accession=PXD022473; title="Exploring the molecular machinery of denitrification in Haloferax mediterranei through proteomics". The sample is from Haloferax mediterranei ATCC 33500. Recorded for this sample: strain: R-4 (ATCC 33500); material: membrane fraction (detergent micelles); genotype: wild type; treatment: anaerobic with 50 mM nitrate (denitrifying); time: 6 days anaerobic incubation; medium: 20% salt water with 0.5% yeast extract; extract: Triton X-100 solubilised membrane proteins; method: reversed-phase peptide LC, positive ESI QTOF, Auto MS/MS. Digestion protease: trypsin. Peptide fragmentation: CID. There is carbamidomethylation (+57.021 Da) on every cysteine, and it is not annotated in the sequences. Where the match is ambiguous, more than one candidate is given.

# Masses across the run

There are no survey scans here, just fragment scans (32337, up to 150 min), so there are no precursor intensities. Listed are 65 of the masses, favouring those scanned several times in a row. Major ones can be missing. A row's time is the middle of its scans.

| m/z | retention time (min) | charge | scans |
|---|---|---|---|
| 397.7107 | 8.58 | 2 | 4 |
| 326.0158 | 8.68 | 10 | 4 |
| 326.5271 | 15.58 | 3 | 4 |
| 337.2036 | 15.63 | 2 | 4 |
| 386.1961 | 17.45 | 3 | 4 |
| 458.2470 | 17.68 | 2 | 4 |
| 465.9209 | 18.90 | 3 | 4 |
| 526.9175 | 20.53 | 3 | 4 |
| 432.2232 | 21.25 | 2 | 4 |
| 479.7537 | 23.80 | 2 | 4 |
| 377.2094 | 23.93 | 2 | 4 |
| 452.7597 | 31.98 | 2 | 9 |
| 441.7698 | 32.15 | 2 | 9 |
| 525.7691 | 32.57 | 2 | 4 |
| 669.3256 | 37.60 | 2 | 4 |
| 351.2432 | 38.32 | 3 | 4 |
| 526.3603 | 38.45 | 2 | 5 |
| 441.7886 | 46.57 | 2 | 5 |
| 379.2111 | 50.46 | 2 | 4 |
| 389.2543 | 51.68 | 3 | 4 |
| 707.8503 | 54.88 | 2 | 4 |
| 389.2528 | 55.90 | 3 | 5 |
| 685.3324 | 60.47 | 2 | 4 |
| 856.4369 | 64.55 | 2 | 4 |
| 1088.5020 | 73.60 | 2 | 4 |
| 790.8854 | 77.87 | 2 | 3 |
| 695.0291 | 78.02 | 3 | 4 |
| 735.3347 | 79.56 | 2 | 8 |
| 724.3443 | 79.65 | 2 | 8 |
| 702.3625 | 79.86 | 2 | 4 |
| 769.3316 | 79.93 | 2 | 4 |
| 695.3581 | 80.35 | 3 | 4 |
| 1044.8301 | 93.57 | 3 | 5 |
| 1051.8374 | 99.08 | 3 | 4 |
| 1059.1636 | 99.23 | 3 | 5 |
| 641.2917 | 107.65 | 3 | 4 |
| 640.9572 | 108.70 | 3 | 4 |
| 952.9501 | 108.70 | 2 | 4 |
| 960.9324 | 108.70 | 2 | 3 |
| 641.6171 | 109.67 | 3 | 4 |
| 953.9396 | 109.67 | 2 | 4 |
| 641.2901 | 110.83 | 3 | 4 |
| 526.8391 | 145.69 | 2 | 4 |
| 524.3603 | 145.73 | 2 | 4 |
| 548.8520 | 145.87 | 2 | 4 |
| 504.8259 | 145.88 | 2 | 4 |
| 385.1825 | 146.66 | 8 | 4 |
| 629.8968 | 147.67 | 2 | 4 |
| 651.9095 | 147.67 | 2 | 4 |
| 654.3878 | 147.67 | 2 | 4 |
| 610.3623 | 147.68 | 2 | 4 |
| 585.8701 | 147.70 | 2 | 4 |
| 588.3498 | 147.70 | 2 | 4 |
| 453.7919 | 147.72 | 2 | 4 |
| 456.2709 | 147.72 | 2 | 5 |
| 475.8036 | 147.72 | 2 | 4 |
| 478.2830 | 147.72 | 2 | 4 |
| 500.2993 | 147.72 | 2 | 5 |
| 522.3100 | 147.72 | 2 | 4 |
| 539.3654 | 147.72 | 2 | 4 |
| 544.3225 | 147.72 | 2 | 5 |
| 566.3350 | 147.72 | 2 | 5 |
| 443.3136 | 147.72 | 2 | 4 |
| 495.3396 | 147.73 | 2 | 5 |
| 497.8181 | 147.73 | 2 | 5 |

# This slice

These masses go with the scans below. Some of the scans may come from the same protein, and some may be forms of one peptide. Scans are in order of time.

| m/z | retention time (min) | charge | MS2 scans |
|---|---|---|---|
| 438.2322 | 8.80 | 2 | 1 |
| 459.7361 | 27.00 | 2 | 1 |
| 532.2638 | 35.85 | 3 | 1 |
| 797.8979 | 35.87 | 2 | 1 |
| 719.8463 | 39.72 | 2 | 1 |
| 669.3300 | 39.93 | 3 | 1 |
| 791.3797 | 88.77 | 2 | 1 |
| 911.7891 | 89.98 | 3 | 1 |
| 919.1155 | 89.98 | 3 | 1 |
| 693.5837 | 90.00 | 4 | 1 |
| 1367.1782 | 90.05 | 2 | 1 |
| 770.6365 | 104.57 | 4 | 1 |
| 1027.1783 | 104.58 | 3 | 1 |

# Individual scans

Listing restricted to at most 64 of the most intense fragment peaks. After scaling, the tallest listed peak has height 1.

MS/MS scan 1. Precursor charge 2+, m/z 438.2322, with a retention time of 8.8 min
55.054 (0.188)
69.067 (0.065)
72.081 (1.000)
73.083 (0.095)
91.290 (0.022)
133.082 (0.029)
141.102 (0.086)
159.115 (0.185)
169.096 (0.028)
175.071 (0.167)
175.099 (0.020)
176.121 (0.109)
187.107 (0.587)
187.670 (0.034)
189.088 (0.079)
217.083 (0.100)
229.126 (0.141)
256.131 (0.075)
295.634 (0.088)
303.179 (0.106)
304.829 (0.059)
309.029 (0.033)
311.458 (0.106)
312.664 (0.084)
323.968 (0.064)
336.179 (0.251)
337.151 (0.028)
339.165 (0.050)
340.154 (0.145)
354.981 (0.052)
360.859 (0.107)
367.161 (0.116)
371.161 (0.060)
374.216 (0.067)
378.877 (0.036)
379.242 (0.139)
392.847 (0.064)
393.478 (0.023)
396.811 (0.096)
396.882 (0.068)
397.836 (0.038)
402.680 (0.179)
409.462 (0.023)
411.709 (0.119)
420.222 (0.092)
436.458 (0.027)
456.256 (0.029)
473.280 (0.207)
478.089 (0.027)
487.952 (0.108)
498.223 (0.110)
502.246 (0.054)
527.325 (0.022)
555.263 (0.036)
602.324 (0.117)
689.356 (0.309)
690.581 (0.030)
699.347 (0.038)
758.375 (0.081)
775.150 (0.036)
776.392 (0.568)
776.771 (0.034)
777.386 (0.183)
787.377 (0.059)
Labelled peaks:
Imm-V	72.08
Imm-V M+1	73.08
a2	159.12
b2-18	169.10
internal-SS	175.07
b2	187.11
internal-SE-28	189.09
internal-SE	217.08
b3-18	256.13
y2	303.18
y6-18^2	336.18
y3	374.22
y4-17	456.26
y4	473.28
b5	502.25
y5	602.32
y6	689.36
y7-18	758.38
y7	776.39
Hits:
1. VSSEVAQR [99%]
From: Large ribosomal subunit protein uL13 (rpl13P, I3R8A4)

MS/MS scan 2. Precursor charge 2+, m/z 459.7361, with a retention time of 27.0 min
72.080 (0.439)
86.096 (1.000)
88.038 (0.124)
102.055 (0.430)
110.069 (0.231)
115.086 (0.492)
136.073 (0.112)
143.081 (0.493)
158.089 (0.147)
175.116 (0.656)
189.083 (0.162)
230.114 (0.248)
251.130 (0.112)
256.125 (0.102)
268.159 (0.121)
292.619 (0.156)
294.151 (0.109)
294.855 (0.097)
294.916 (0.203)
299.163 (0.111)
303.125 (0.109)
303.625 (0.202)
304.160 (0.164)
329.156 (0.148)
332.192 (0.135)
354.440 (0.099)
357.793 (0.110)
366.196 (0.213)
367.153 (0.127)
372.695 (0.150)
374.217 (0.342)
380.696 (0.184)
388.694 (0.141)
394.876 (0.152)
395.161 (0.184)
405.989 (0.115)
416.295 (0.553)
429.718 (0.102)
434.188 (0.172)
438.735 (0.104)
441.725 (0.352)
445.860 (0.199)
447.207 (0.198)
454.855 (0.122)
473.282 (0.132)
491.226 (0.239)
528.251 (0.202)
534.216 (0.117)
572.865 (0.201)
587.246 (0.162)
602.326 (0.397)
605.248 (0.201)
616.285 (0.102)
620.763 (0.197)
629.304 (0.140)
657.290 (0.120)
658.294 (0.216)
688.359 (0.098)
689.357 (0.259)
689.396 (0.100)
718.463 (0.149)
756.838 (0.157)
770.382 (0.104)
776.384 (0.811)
Relative to scan 1, this peptide measures about 43.01 Da heavier. Recurring here: that scan's y3, y4, y5, y6 and y7. Shifted by that mass: that scan's b2 to 230.11.
Labelled peaks:
Imm-V	72.08
Imm-E	102.06
a1	115.09
b1	143.08
y1	175.12
b2	230.11
y3	374.22
y7^2	388.69
y4	473.28
y5	602.33
b6	616.29
y6	689.36
y7	776.38
Hits:
1. (carb)-VSSEVAQR [85%]
From: Large ribosomal subunit protein uL13 (rpl13P, I3R8A4)

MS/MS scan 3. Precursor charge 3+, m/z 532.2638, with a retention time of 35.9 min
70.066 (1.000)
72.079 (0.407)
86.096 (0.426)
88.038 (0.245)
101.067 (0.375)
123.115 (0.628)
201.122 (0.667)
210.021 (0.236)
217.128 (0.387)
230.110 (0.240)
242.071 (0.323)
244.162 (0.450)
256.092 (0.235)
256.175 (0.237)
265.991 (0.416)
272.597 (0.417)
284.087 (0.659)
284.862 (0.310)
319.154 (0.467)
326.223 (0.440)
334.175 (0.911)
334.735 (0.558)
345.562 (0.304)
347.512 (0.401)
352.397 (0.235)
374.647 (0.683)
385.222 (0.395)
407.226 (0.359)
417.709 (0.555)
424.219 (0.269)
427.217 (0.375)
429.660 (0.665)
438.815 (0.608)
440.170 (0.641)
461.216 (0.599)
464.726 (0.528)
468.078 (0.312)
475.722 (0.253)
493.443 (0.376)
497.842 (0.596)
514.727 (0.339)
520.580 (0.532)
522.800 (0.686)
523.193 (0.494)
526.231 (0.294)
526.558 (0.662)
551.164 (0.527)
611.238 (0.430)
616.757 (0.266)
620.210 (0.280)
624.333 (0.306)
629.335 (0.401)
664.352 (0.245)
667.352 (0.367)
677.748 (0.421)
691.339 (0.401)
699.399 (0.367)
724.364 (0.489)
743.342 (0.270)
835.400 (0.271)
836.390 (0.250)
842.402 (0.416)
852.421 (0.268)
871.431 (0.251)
Labelled peaks:
Imm-P	70.07
Imm-V	72.08
Imm-D	88.04
y2	244.16
b2	256.18
y5^2	334.18
b3	385.22
y3	407.23
b8-18^2	427.22
b9^2	464.73
y8-17^2	475.72
y5	667.35
y6	724.36
y7-17	835.40
y7	852.42
b8	871.43
Hits:
1. RVEVGSDQGPYYPK [90%]
From: Large ribosomal subunit protein uL13 (rpl13P, I3R8A4)

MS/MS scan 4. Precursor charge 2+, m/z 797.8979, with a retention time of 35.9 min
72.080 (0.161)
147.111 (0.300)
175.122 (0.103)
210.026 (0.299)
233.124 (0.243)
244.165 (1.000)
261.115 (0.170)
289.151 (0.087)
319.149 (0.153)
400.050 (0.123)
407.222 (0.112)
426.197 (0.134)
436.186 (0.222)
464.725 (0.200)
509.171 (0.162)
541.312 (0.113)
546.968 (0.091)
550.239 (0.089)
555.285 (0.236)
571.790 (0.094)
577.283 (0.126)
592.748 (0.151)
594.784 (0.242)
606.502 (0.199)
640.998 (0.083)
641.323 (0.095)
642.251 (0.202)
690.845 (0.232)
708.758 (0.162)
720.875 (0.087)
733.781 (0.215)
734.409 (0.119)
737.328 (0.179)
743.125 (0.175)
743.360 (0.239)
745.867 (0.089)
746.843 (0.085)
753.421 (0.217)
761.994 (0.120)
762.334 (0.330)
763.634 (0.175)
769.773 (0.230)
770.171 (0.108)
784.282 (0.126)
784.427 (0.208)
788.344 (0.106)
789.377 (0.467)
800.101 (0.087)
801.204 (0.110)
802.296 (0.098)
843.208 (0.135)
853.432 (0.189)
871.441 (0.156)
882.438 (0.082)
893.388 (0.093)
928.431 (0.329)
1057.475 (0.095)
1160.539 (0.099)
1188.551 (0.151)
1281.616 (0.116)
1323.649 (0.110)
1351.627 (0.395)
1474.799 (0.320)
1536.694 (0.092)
The same neutral mass as scan 3, in a different charge state and at about the same time. Shared peaks include that scan's b8, b9^2, y2 and y3.
Labelled peaks:
Imm-V	72.08
y1	147.11
y2	244.17
y3	407.22
b9^2	464.73
b5	541.31
b11^2	594.78
b7	743.36
prec-17^2	789.38
b8-18	853.43
b8	871.44
b9	928.43
b11	1188.55
b12	1351.63
Hits:
1. RVEVGSDQGPYYPK [99%]
From: Large ribosomal subunit protein uL13 (rpl13P, I3R8A4)

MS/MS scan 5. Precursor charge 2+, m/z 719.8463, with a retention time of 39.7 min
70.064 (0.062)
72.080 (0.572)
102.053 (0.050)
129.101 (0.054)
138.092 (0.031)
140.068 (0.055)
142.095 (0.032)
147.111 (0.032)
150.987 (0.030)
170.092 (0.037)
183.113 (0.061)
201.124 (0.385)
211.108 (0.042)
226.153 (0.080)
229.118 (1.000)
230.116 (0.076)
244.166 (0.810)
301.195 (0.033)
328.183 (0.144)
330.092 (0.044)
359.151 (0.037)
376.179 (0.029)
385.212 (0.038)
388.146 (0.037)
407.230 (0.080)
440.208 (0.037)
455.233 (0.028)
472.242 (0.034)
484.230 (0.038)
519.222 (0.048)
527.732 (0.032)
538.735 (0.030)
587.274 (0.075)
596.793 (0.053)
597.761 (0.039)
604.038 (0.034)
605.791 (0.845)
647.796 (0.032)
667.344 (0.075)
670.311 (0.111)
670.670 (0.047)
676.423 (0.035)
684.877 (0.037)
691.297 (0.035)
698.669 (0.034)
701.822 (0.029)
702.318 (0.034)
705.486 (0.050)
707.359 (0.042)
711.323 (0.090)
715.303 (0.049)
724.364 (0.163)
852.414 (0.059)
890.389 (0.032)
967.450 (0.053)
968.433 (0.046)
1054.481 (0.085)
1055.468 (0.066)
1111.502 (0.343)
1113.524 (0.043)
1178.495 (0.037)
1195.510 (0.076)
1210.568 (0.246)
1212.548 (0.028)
Against scan 3, the neutral mass is about 156.09 Da lighter. Recurring here: scan 3's y2, y3, y5, y6 and y7.
Labelled peaks:
Imm-P	70.06
Imm-V	72.08
y1-18	129.10
y1	147.11
a2	201.12
b2-18	211.11
y2-18	226.15
b2	229.12
y2	244.17
b3	328.18
b4	385.21
internal-GSDQ	388.15
y3	407.23
b5	472.24
y8^2	484.23
b6	587.27
y11-18^2	596.79
y11^2	605.79
y5	667.34
y12^2	670.31
prec-17^2	711.32
y6	724.36
y7	852.41
y8	967.45
y9	1054.48
y10	1111.50
b11-17	1178.50
b11	1195.51
y11	1210.57
Hits:
1. VEVGSDQGPYYPK [99%]
From: Large ribosomal subunit protein uL13 (rpl13P, I3R8A4)

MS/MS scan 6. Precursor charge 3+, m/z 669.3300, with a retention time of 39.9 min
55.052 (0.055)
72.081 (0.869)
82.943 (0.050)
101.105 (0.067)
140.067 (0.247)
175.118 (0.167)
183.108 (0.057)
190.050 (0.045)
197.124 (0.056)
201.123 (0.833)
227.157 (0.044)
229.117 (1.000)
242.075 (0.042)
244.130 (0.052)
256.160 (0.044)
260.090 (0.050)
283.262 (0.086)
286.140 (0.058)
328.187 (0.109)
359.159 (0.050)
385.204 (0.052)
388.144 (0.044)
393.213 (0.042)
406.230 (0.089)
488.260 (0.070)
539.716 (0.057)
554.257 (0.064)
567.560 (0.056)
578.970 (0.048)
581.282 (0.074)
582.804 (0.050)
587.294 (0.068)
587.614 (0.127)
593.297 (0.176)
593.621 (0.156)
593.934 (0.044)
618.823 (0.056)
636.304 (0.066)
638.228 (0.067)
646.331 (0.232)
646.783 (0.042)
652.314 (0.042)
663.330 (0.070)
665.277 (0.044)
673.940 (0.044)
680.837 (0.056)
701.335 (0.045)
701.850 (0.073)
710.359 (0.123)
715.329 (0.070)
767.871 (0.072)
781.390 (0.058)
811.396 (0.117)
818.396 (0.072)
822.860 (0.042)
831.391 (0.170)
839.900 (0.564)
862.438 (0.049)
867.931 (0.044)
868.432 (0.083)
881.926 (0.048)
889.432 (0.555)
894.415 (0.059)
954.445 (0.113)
Compared with scan 5, the neutral mass is about 567.29 Da heavier. The peaks in common include that scan's b2, b3 and b4. Shifted by that mass, divided by the ion's charge: scan 5's y8^2 to 767.87 (y12^2 here), y11^2 to 889.43 (y15^2 here).
Labelled peaks:
Imm-V	72.08
y1	175.12
a2	201.12
b2	229.12
internal-GSD-18	242.08
internal-VGS	244.13
internal-GSD	260.09
internal-EVG	286.14
b3	328.19
internal-VGSD	359.16
b4	385.20
internal-GSDQ	388.14
y6^2	406.23
y16^3	636.30
y10^2	646.33
prec-18^3	663.33
y11-17^2	701.85
y11^2	710.36
b7	715.33
y12^2	767.87
y13^2	811.40
y14-17^2	831.39
y14^2	839.90
y15^2	889.43
Hits:
1. VEVGSDQGPYYPK(carb)RPDR [75%]
From: Large ribosomal subunit protein uL13 (rpl13P, I3R8A4), if the peptide is right

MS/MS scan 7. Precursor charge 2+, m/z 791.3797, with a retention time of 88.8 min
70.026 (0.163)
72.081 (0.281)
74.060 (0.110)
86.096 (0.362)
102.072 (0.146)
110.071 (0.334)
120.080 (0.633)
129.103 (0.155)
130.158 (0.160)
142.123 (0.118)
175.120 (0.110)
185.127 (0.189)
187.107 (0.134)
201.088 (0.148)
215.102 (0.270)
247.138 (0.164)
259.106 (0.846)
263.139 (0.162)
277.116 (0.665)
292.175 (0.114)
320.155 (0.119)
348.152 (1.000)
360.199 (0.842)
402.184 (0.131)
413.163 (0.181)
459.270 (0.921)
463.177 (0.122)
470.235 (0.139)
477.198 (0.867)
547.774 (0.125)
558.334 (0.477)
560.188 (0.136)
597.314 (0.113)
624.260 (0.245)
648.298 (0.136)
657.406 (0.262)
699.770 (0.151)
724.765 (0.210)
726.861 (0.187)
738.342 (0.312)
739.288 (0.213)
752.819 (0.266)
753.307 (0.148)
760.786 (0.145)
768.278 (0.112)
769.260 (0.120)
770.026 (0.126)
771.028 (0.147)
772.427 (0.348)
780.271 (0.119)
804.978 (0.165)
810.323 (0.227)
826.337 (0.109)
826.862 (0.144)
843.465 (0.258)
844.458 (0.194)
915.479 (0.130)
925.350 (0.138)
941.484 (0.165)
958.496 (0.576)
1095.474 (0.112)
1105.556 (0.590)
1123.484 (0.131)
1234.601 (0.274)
Labelled peaks:
Imm-V	72.08
Imm-F	120.08
y1	175.12
internal-DV-28	187.11
internal-AE	201.09
internal-DV	215.10
b2-18	259.11
b2	277.12
a3	320.16
b3	348.15
y3	360.20
y4	459.27
internal-AEFD	463.18
b4	477.20
y5	558.33
b5	624.26
y6	657.41
y13^2	726.86
b6	739.29
y7	772.43
b7	810.32
y8	843.47
b8	925.35
y9-17	941.48
y9	958.50
y10	1105.56
b10	1123.48
y11	1234.60
Hits:
1. (ac)-SFAEFDADVVVNAR [99%]
From: Large ribosomal subunit protein uL13 (rpl13P, I3R8A4)

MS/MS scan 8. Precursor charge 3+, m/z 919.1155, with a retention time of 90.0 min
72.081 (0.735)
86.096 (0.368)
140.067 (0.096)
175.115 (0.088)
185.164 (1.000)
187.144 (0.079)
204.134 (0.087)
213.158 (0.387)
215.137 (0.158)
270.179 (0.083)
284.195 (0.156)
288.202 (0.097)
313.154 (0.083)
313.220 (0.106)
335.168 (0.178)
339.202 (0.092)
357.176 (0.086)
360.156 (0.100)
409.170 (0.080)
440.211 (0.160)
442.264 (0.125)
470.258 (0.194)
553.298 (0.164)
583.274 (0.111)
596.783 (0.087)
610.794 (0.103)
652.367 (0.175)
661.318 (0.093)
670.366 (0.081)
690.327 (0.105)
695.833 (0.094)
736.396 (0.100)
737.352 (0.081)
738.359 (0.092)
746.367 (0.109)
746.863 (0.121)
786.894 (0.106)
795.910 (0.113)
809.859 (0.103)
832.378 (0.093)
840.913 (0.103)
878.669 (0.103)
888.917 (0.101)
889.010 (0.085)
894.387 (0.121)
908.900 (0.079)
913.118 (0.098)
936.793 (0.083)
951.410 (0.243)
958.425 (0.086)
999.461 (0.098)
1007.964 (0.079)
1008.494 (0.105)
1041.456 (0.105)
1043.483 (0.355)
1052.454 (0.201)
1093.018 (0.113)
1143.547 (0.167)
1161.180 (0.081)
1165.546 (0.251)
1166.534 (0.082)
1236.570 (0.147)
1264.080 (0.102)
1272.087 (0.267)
Labelled peaks:
Imm-V	72.08
Imm-L/I	86.10
a2	185.16
internal-IT-28	187.14
y2	204.13
b2	213.16
internal-IT	215.14
internal-VAV	270.18
b3	284.20
a5	442.26
b5	470.26
b6-18	553.30
y11^2	583.27
b7-18	652.37
b7	670.37
y8	894.39
y17^2	908.90
prec-18^3	913.12
y9	951.41
y18^2	958.43
y19-17^2	999.46
y19^2	1007.96
y20^2	1043.48
y10	1052.45
y21^2	1093.02
y22^2	1143.55
y11	1165.55
y24^2	1236.57
y25^2	1272.09
Hits:
1. VLAGETVAVVNAEDTVITGSEEDVMGK and a sodium ion in place of a proton (+21.982 Da), position not fixed by the fragments [90%]
From: Large ribosomal subunit protein uL13 (rpl13P, I3R8A4)

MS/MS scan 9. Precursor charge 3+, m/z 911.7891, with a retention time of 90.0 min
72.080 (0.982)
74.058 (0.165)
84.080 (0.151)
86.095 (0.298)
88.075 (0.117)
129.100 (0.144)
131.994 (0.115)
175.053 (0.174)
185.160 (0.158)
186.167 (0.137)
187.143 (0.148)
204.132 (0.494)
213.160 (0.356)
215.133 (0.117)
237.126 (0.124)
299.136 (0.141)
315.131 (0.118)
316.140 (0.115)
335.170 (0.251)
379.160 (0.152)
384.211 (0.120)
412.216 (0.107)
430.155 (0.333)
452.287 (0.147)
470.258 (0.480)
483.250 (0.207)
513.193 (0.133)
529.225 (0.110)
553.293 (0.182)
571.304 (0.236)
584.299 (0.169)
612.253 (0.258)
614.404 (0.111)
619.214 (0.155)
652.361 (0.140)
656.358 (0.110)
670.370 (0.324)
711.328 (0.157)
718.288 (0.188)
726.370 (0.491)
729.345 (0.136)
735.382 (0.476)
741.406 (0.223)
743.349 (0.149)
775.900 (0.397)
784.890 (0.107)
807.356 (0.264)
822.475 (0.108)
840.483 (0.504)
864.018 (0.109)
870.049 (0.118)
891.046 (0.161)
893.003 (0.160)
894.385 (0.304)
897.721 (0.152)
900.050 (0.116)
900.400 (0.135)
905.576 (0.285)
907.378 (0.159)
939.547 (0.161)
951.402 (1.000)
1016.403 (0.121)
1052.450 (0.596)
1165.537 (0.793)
Compared with scan 8, this peptide measures about 21.98 Da lighter. Recurring here: scan 8's b2, b5, b7, y2, y8, y9, y10 and y11.
Labelled peaks:
Imm-V	72.08
Imm-K-17	84.08
Imm-L/I	86.10
y1-18	129.10
a2	185.16
y2	204.13
b2	213.16
y3	335.17
internal-NAED	430.16
b5	470.26
b6-18	553.29
b6	571.30
b7-18	652.36
b7	670.37
b8	741.41
y7	807.36
b9-18	822.48
b9	840.48
y8	894.39
b10	939.55
y9	951.40
y10	1052.45
y11	1165.54
Hits:
1. VLAGETVAVVNAEDTVITGSEEDVMGK [99%]
From: Large ribosomal subunit protein uL13 (rpl13P, I3R8A4)

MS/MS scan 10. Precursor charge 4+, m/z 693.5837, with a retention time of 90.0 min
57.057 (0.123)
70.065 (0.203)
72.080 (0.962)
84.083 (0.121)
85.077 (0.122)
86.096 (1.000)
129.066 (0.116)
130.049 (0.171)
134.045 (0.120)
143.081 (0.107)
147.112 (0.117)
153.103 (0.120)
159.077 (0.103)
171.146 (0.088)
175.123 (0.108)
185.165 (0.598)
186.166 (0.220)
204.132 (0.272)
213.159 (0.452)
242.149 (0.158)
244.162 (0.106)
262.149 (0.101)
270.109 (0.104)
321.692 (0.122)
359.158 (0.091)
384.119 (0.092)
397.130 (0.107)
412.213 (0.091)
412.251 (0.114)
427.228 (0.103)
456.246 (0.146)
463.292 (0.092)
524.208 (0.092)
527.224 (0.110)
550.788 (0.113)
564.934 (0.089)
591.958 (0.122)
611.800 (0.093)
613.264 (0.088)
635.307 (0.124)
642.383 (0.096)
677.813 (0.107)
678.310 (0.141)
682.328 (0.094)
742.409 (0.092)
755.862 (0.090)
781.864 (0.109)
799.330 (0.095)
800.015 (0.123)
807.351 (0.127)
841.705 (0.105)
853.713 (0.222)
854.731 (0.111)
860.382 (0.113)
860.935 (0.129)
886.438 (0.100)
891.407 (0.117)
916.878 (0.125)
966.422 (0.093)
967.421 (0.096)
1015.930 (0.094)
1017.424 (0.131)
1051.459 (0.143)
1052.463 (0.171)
Labelled peaks:
Imm-V	72.08
Imm-L/I	86.10
internal-AG	129.07
y1	147.11
internal-TG	159.08
a2	185.17
y2	204.13
b2	213.16
internal-LAG	242.15
y6	678.31
y7	807.35
y17^2	916.88
y18^2	966.42
y20^2	1051.46
y10	1052.46
Hits:
1. VLAGETVAVVNAEDTVITGSEEDVMGK, carrying a potassium ion in place of a proton (+37.956 Da) at an undetermined site [40%]
From: Large ribosomal subunit protein uL13 (rpl13P, I3R8A4), if the peptide is right

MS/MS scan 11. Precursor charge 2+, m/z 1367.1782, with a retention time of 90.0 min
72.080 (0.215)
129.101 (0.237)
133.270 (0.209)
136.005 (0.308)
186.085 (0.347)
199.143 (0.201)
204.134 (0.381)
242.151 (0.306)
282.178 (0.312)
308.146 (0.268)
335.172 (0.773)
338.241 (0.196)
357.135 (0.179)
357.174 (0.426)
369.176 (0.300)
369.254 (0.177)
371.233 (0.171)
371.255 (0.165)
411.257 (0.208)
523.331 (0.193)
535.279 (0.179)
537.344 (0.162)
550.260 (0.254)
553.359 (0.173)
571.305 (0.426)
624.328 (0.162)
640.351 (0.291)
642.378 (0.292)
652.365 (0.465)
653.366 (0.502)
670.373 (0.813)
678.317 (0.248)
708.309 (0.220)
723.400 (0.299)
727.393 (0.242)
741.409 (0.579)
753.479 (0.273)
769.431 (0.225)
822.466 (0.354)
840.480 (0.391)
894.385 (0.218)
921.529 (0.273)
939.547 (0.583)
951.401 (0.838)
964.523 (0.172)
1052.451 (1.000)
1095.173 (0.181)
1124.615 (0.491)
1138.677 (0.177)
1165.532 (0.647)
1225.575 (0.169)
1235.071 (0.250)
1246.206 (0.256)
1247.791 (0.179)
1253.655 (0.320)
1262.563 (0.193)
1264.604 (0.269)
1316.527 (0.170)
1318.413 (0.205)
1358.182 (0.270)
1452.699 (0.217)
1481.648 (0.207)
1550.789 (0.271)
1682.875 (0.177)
Same neutral mass as scan 9, in a different charge state and at about the same time. The peaks in common include that scan's b9, b10, y2, y3, y8, y9, y10 and y11.
Labelled peaks:
Imm-V	72.08
y1-18	129.10
internal-NA	186.09
internal-VV	199.14
y2	204.13
y3	335.17
b6	571.31
a7	642.38
b7-18	652.37
b7	670.37
y6	678.32
b8-18	723.40
b8	741.41
b9-18	822.47
b9	840.48
y8	894.39
b10-18	921.53
b10	939.55
y9	951.40
y10	1052.45
b12	1124.62
y11	1165.53
y24^2	1225.58
b13	1253.66
y12	1264.60
b15-17	1452.70
b16-18	1550.79
Hits:
1. VLAGETVAVVNAEDTVITGSEEDVMGK [99%]
From: Large ribosomal subunit protein uL13 (rpl13P, I3R8A4)

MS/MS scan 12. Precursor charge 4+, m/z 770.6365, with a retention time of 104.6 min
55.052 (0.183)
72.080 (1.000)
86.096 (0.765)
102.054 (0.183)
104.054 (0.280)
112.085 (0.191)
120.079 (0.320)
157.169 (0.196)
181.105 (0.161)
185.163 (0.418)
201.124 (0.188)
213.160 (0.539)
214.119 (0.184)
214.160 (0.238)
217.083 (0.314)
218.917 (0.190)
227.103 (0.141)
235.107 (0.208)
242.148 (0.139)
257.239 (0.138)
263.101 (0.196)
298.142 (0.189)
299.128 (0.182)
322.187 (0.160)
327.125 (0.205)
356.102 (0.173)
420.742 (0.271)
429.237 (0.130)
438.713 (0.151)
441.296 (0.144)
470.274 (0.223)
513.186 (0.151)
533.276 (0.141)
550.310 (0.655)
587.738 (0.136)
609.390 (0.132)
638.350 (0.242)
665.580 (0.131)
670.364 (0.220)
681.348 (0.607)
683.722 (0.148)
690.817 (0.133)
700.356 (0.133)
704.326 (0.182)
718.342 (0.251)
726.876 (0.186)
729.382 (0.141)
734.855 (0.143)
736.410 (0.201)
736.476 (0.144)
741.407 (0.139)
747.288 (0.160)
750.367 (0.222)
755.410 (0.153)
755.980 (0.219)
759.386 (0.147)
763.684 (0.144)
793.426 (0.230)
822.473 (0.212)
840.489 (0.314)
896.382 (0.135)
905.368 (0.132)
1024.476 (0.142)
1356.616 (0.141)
Labelled peaks:
Imm-V	72.08
Imm-L/I	86.10
Imm-E	102.05
Imm-M	104.05
Imm-F	120.08
a2	185.16
internal-TV	201.12
b2	213.16
internal-VN	214.12
internal-DT	217.08
internal-LAG	242.15
y2	322.19
y4-17	533.28
y4	550.31
b7	670.36
y5	681.35
y12-18^2	690.82
b8	741.41
b9-18	822.47
b9	840.49
y8	1024.48
Hits:
1. VLAGETVAVVNAEDTVITGSEEDVMGK(carb)FR [40%]
From: Large ribosomal subunit protein uL13 (rpl13P, I3R8A4), if the peptide is right

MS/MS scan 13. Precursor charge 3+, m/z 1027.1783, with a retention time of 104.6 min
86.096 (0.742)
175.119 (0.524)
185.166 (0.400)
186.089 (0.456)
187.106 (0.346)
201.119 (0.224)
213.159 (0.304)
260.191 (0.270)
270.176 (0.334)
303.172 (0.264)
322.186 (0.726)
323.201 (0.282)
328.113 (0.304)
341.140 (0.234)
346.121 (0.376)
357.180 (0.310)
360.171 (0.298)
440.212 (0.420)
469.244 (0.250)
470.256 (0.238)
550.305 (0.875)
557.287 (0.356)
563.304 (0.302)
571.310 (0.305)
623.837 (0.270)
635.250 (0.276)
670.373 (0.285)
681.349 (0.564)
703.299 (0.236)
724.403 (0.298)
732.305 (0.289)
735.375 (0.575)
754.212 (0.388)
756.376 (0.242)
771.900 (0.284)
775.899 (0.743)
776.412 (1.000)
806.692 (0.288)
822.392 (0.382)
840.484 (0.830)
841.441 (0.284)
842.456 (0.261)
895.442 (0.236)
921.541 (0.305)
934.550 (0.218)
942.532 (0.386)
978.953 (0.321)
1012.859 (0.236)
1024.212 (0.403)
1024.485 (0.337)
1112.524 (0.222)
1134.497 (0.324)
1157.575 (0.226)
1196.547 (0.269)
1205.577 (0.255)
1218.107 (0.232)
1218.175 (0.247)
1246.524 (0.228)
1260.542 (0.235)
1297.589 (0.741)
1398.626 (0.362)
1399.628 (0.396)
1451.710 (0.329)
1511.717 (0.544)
Compared with scan 9, the neutral mass is about 346.17 Da heavier. The peaks in common include that scan's b2, b5, b6, b7 and b9. Shifted by that mass: scan 9's y2 to 550.31 (y4 here), y3 to 681.35 (y5 here), y9 to 1297.59 (y11 here), y10 to 1398.63 (y12 here), y11 to 1511.72 (y13 here).
Labelled peaks:
Imm-L/I	86.10
y1	175.12
a2	185.17
b2	213.16
y2	322.19
internal-EDT-18	328.11
internal-EDT	346.12
internal-MGK(carb)	360.17
b5	470.26
y4	550.31
b6	571.31
b7	670.37
y5	681.35
b9	840.48
y7	895.44
b10-18	921.54
y8	1024.49
y22^2	1205.58
y11	1297.59
y12	1398.63
y12 M+1	1399.63
b15-18	1451.71
y13	1511.72
Hits:
1. VLAGETVAVVNAEDTVITGSEEDVMGK(carb)FR [90%]
From: Large ribosomal subunit protein uL13 (rpl13P, I3R8A4)

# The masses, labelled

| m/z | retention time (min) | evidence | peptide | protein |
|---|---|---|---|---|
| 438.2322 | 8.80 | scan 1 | VSSEVAQR | rpl13P |
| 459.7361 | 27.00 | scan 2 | (carb)-VSSEVAQR | rpl13P |
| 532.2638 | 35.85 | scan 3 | RVEVGSDQGPYYPK | rpl13P |
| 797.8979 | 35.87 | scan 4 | RVEVGSDQGPYYPK | rpl13P |
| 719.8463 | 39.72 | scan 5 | VEVGSDQGPYYPK | rpl13P |
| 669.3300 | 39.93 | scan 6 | VEVGSDQGPYYPK(carb)RPDR (uncertain) | rpl13P, if the peptide is right |
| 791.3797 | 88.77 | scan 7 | (ac)-SFAEFDADVVVNAR | rpl13P |
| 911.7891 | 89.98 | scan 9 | VLAGETVAVVNAEDTVITGSEEDVMGK | rpl13P |
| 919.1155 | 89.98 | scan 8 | VLAGETVAVVNAEDTVITGSEEDVMGK with a sodium ion in place of a proton (+21.982 Da) (unlocalised) | rpl13P |
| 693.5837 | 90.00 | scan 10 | VLAGETVAVVNAEDTVITGSEEDVMGK with a potassium ion in place of a proton (+37.956 Da); the site is not settled (only a guess) | rpl13P, if the peptide is right |
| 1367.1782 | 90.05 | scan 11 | VLAGETVAVVNAEDTVITGSEEDVMGK | rpl13P |
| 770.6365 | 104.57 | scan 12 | VLAGETVAVVNAEDTVITGSEEDVMGK(carb)FR (only a guess) | rpl13P, if the peptide is right |
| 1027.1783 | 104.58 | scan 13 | VLAGETVAVVNAEDTVITGSEEDVMGK(carb)FR | rpl13P |

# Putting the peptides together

- Scans 1, 2, 3, 4, 5, 7, 8, 9, 11 and 13: 6 peptides of Large ribosomal subunit protein uL13 (rpl13P, I3R8A4). These scans cover residues 2-15, 22-58 and 60-73 of its 145 residues. Scans 6, 10 and 12 may belong here too.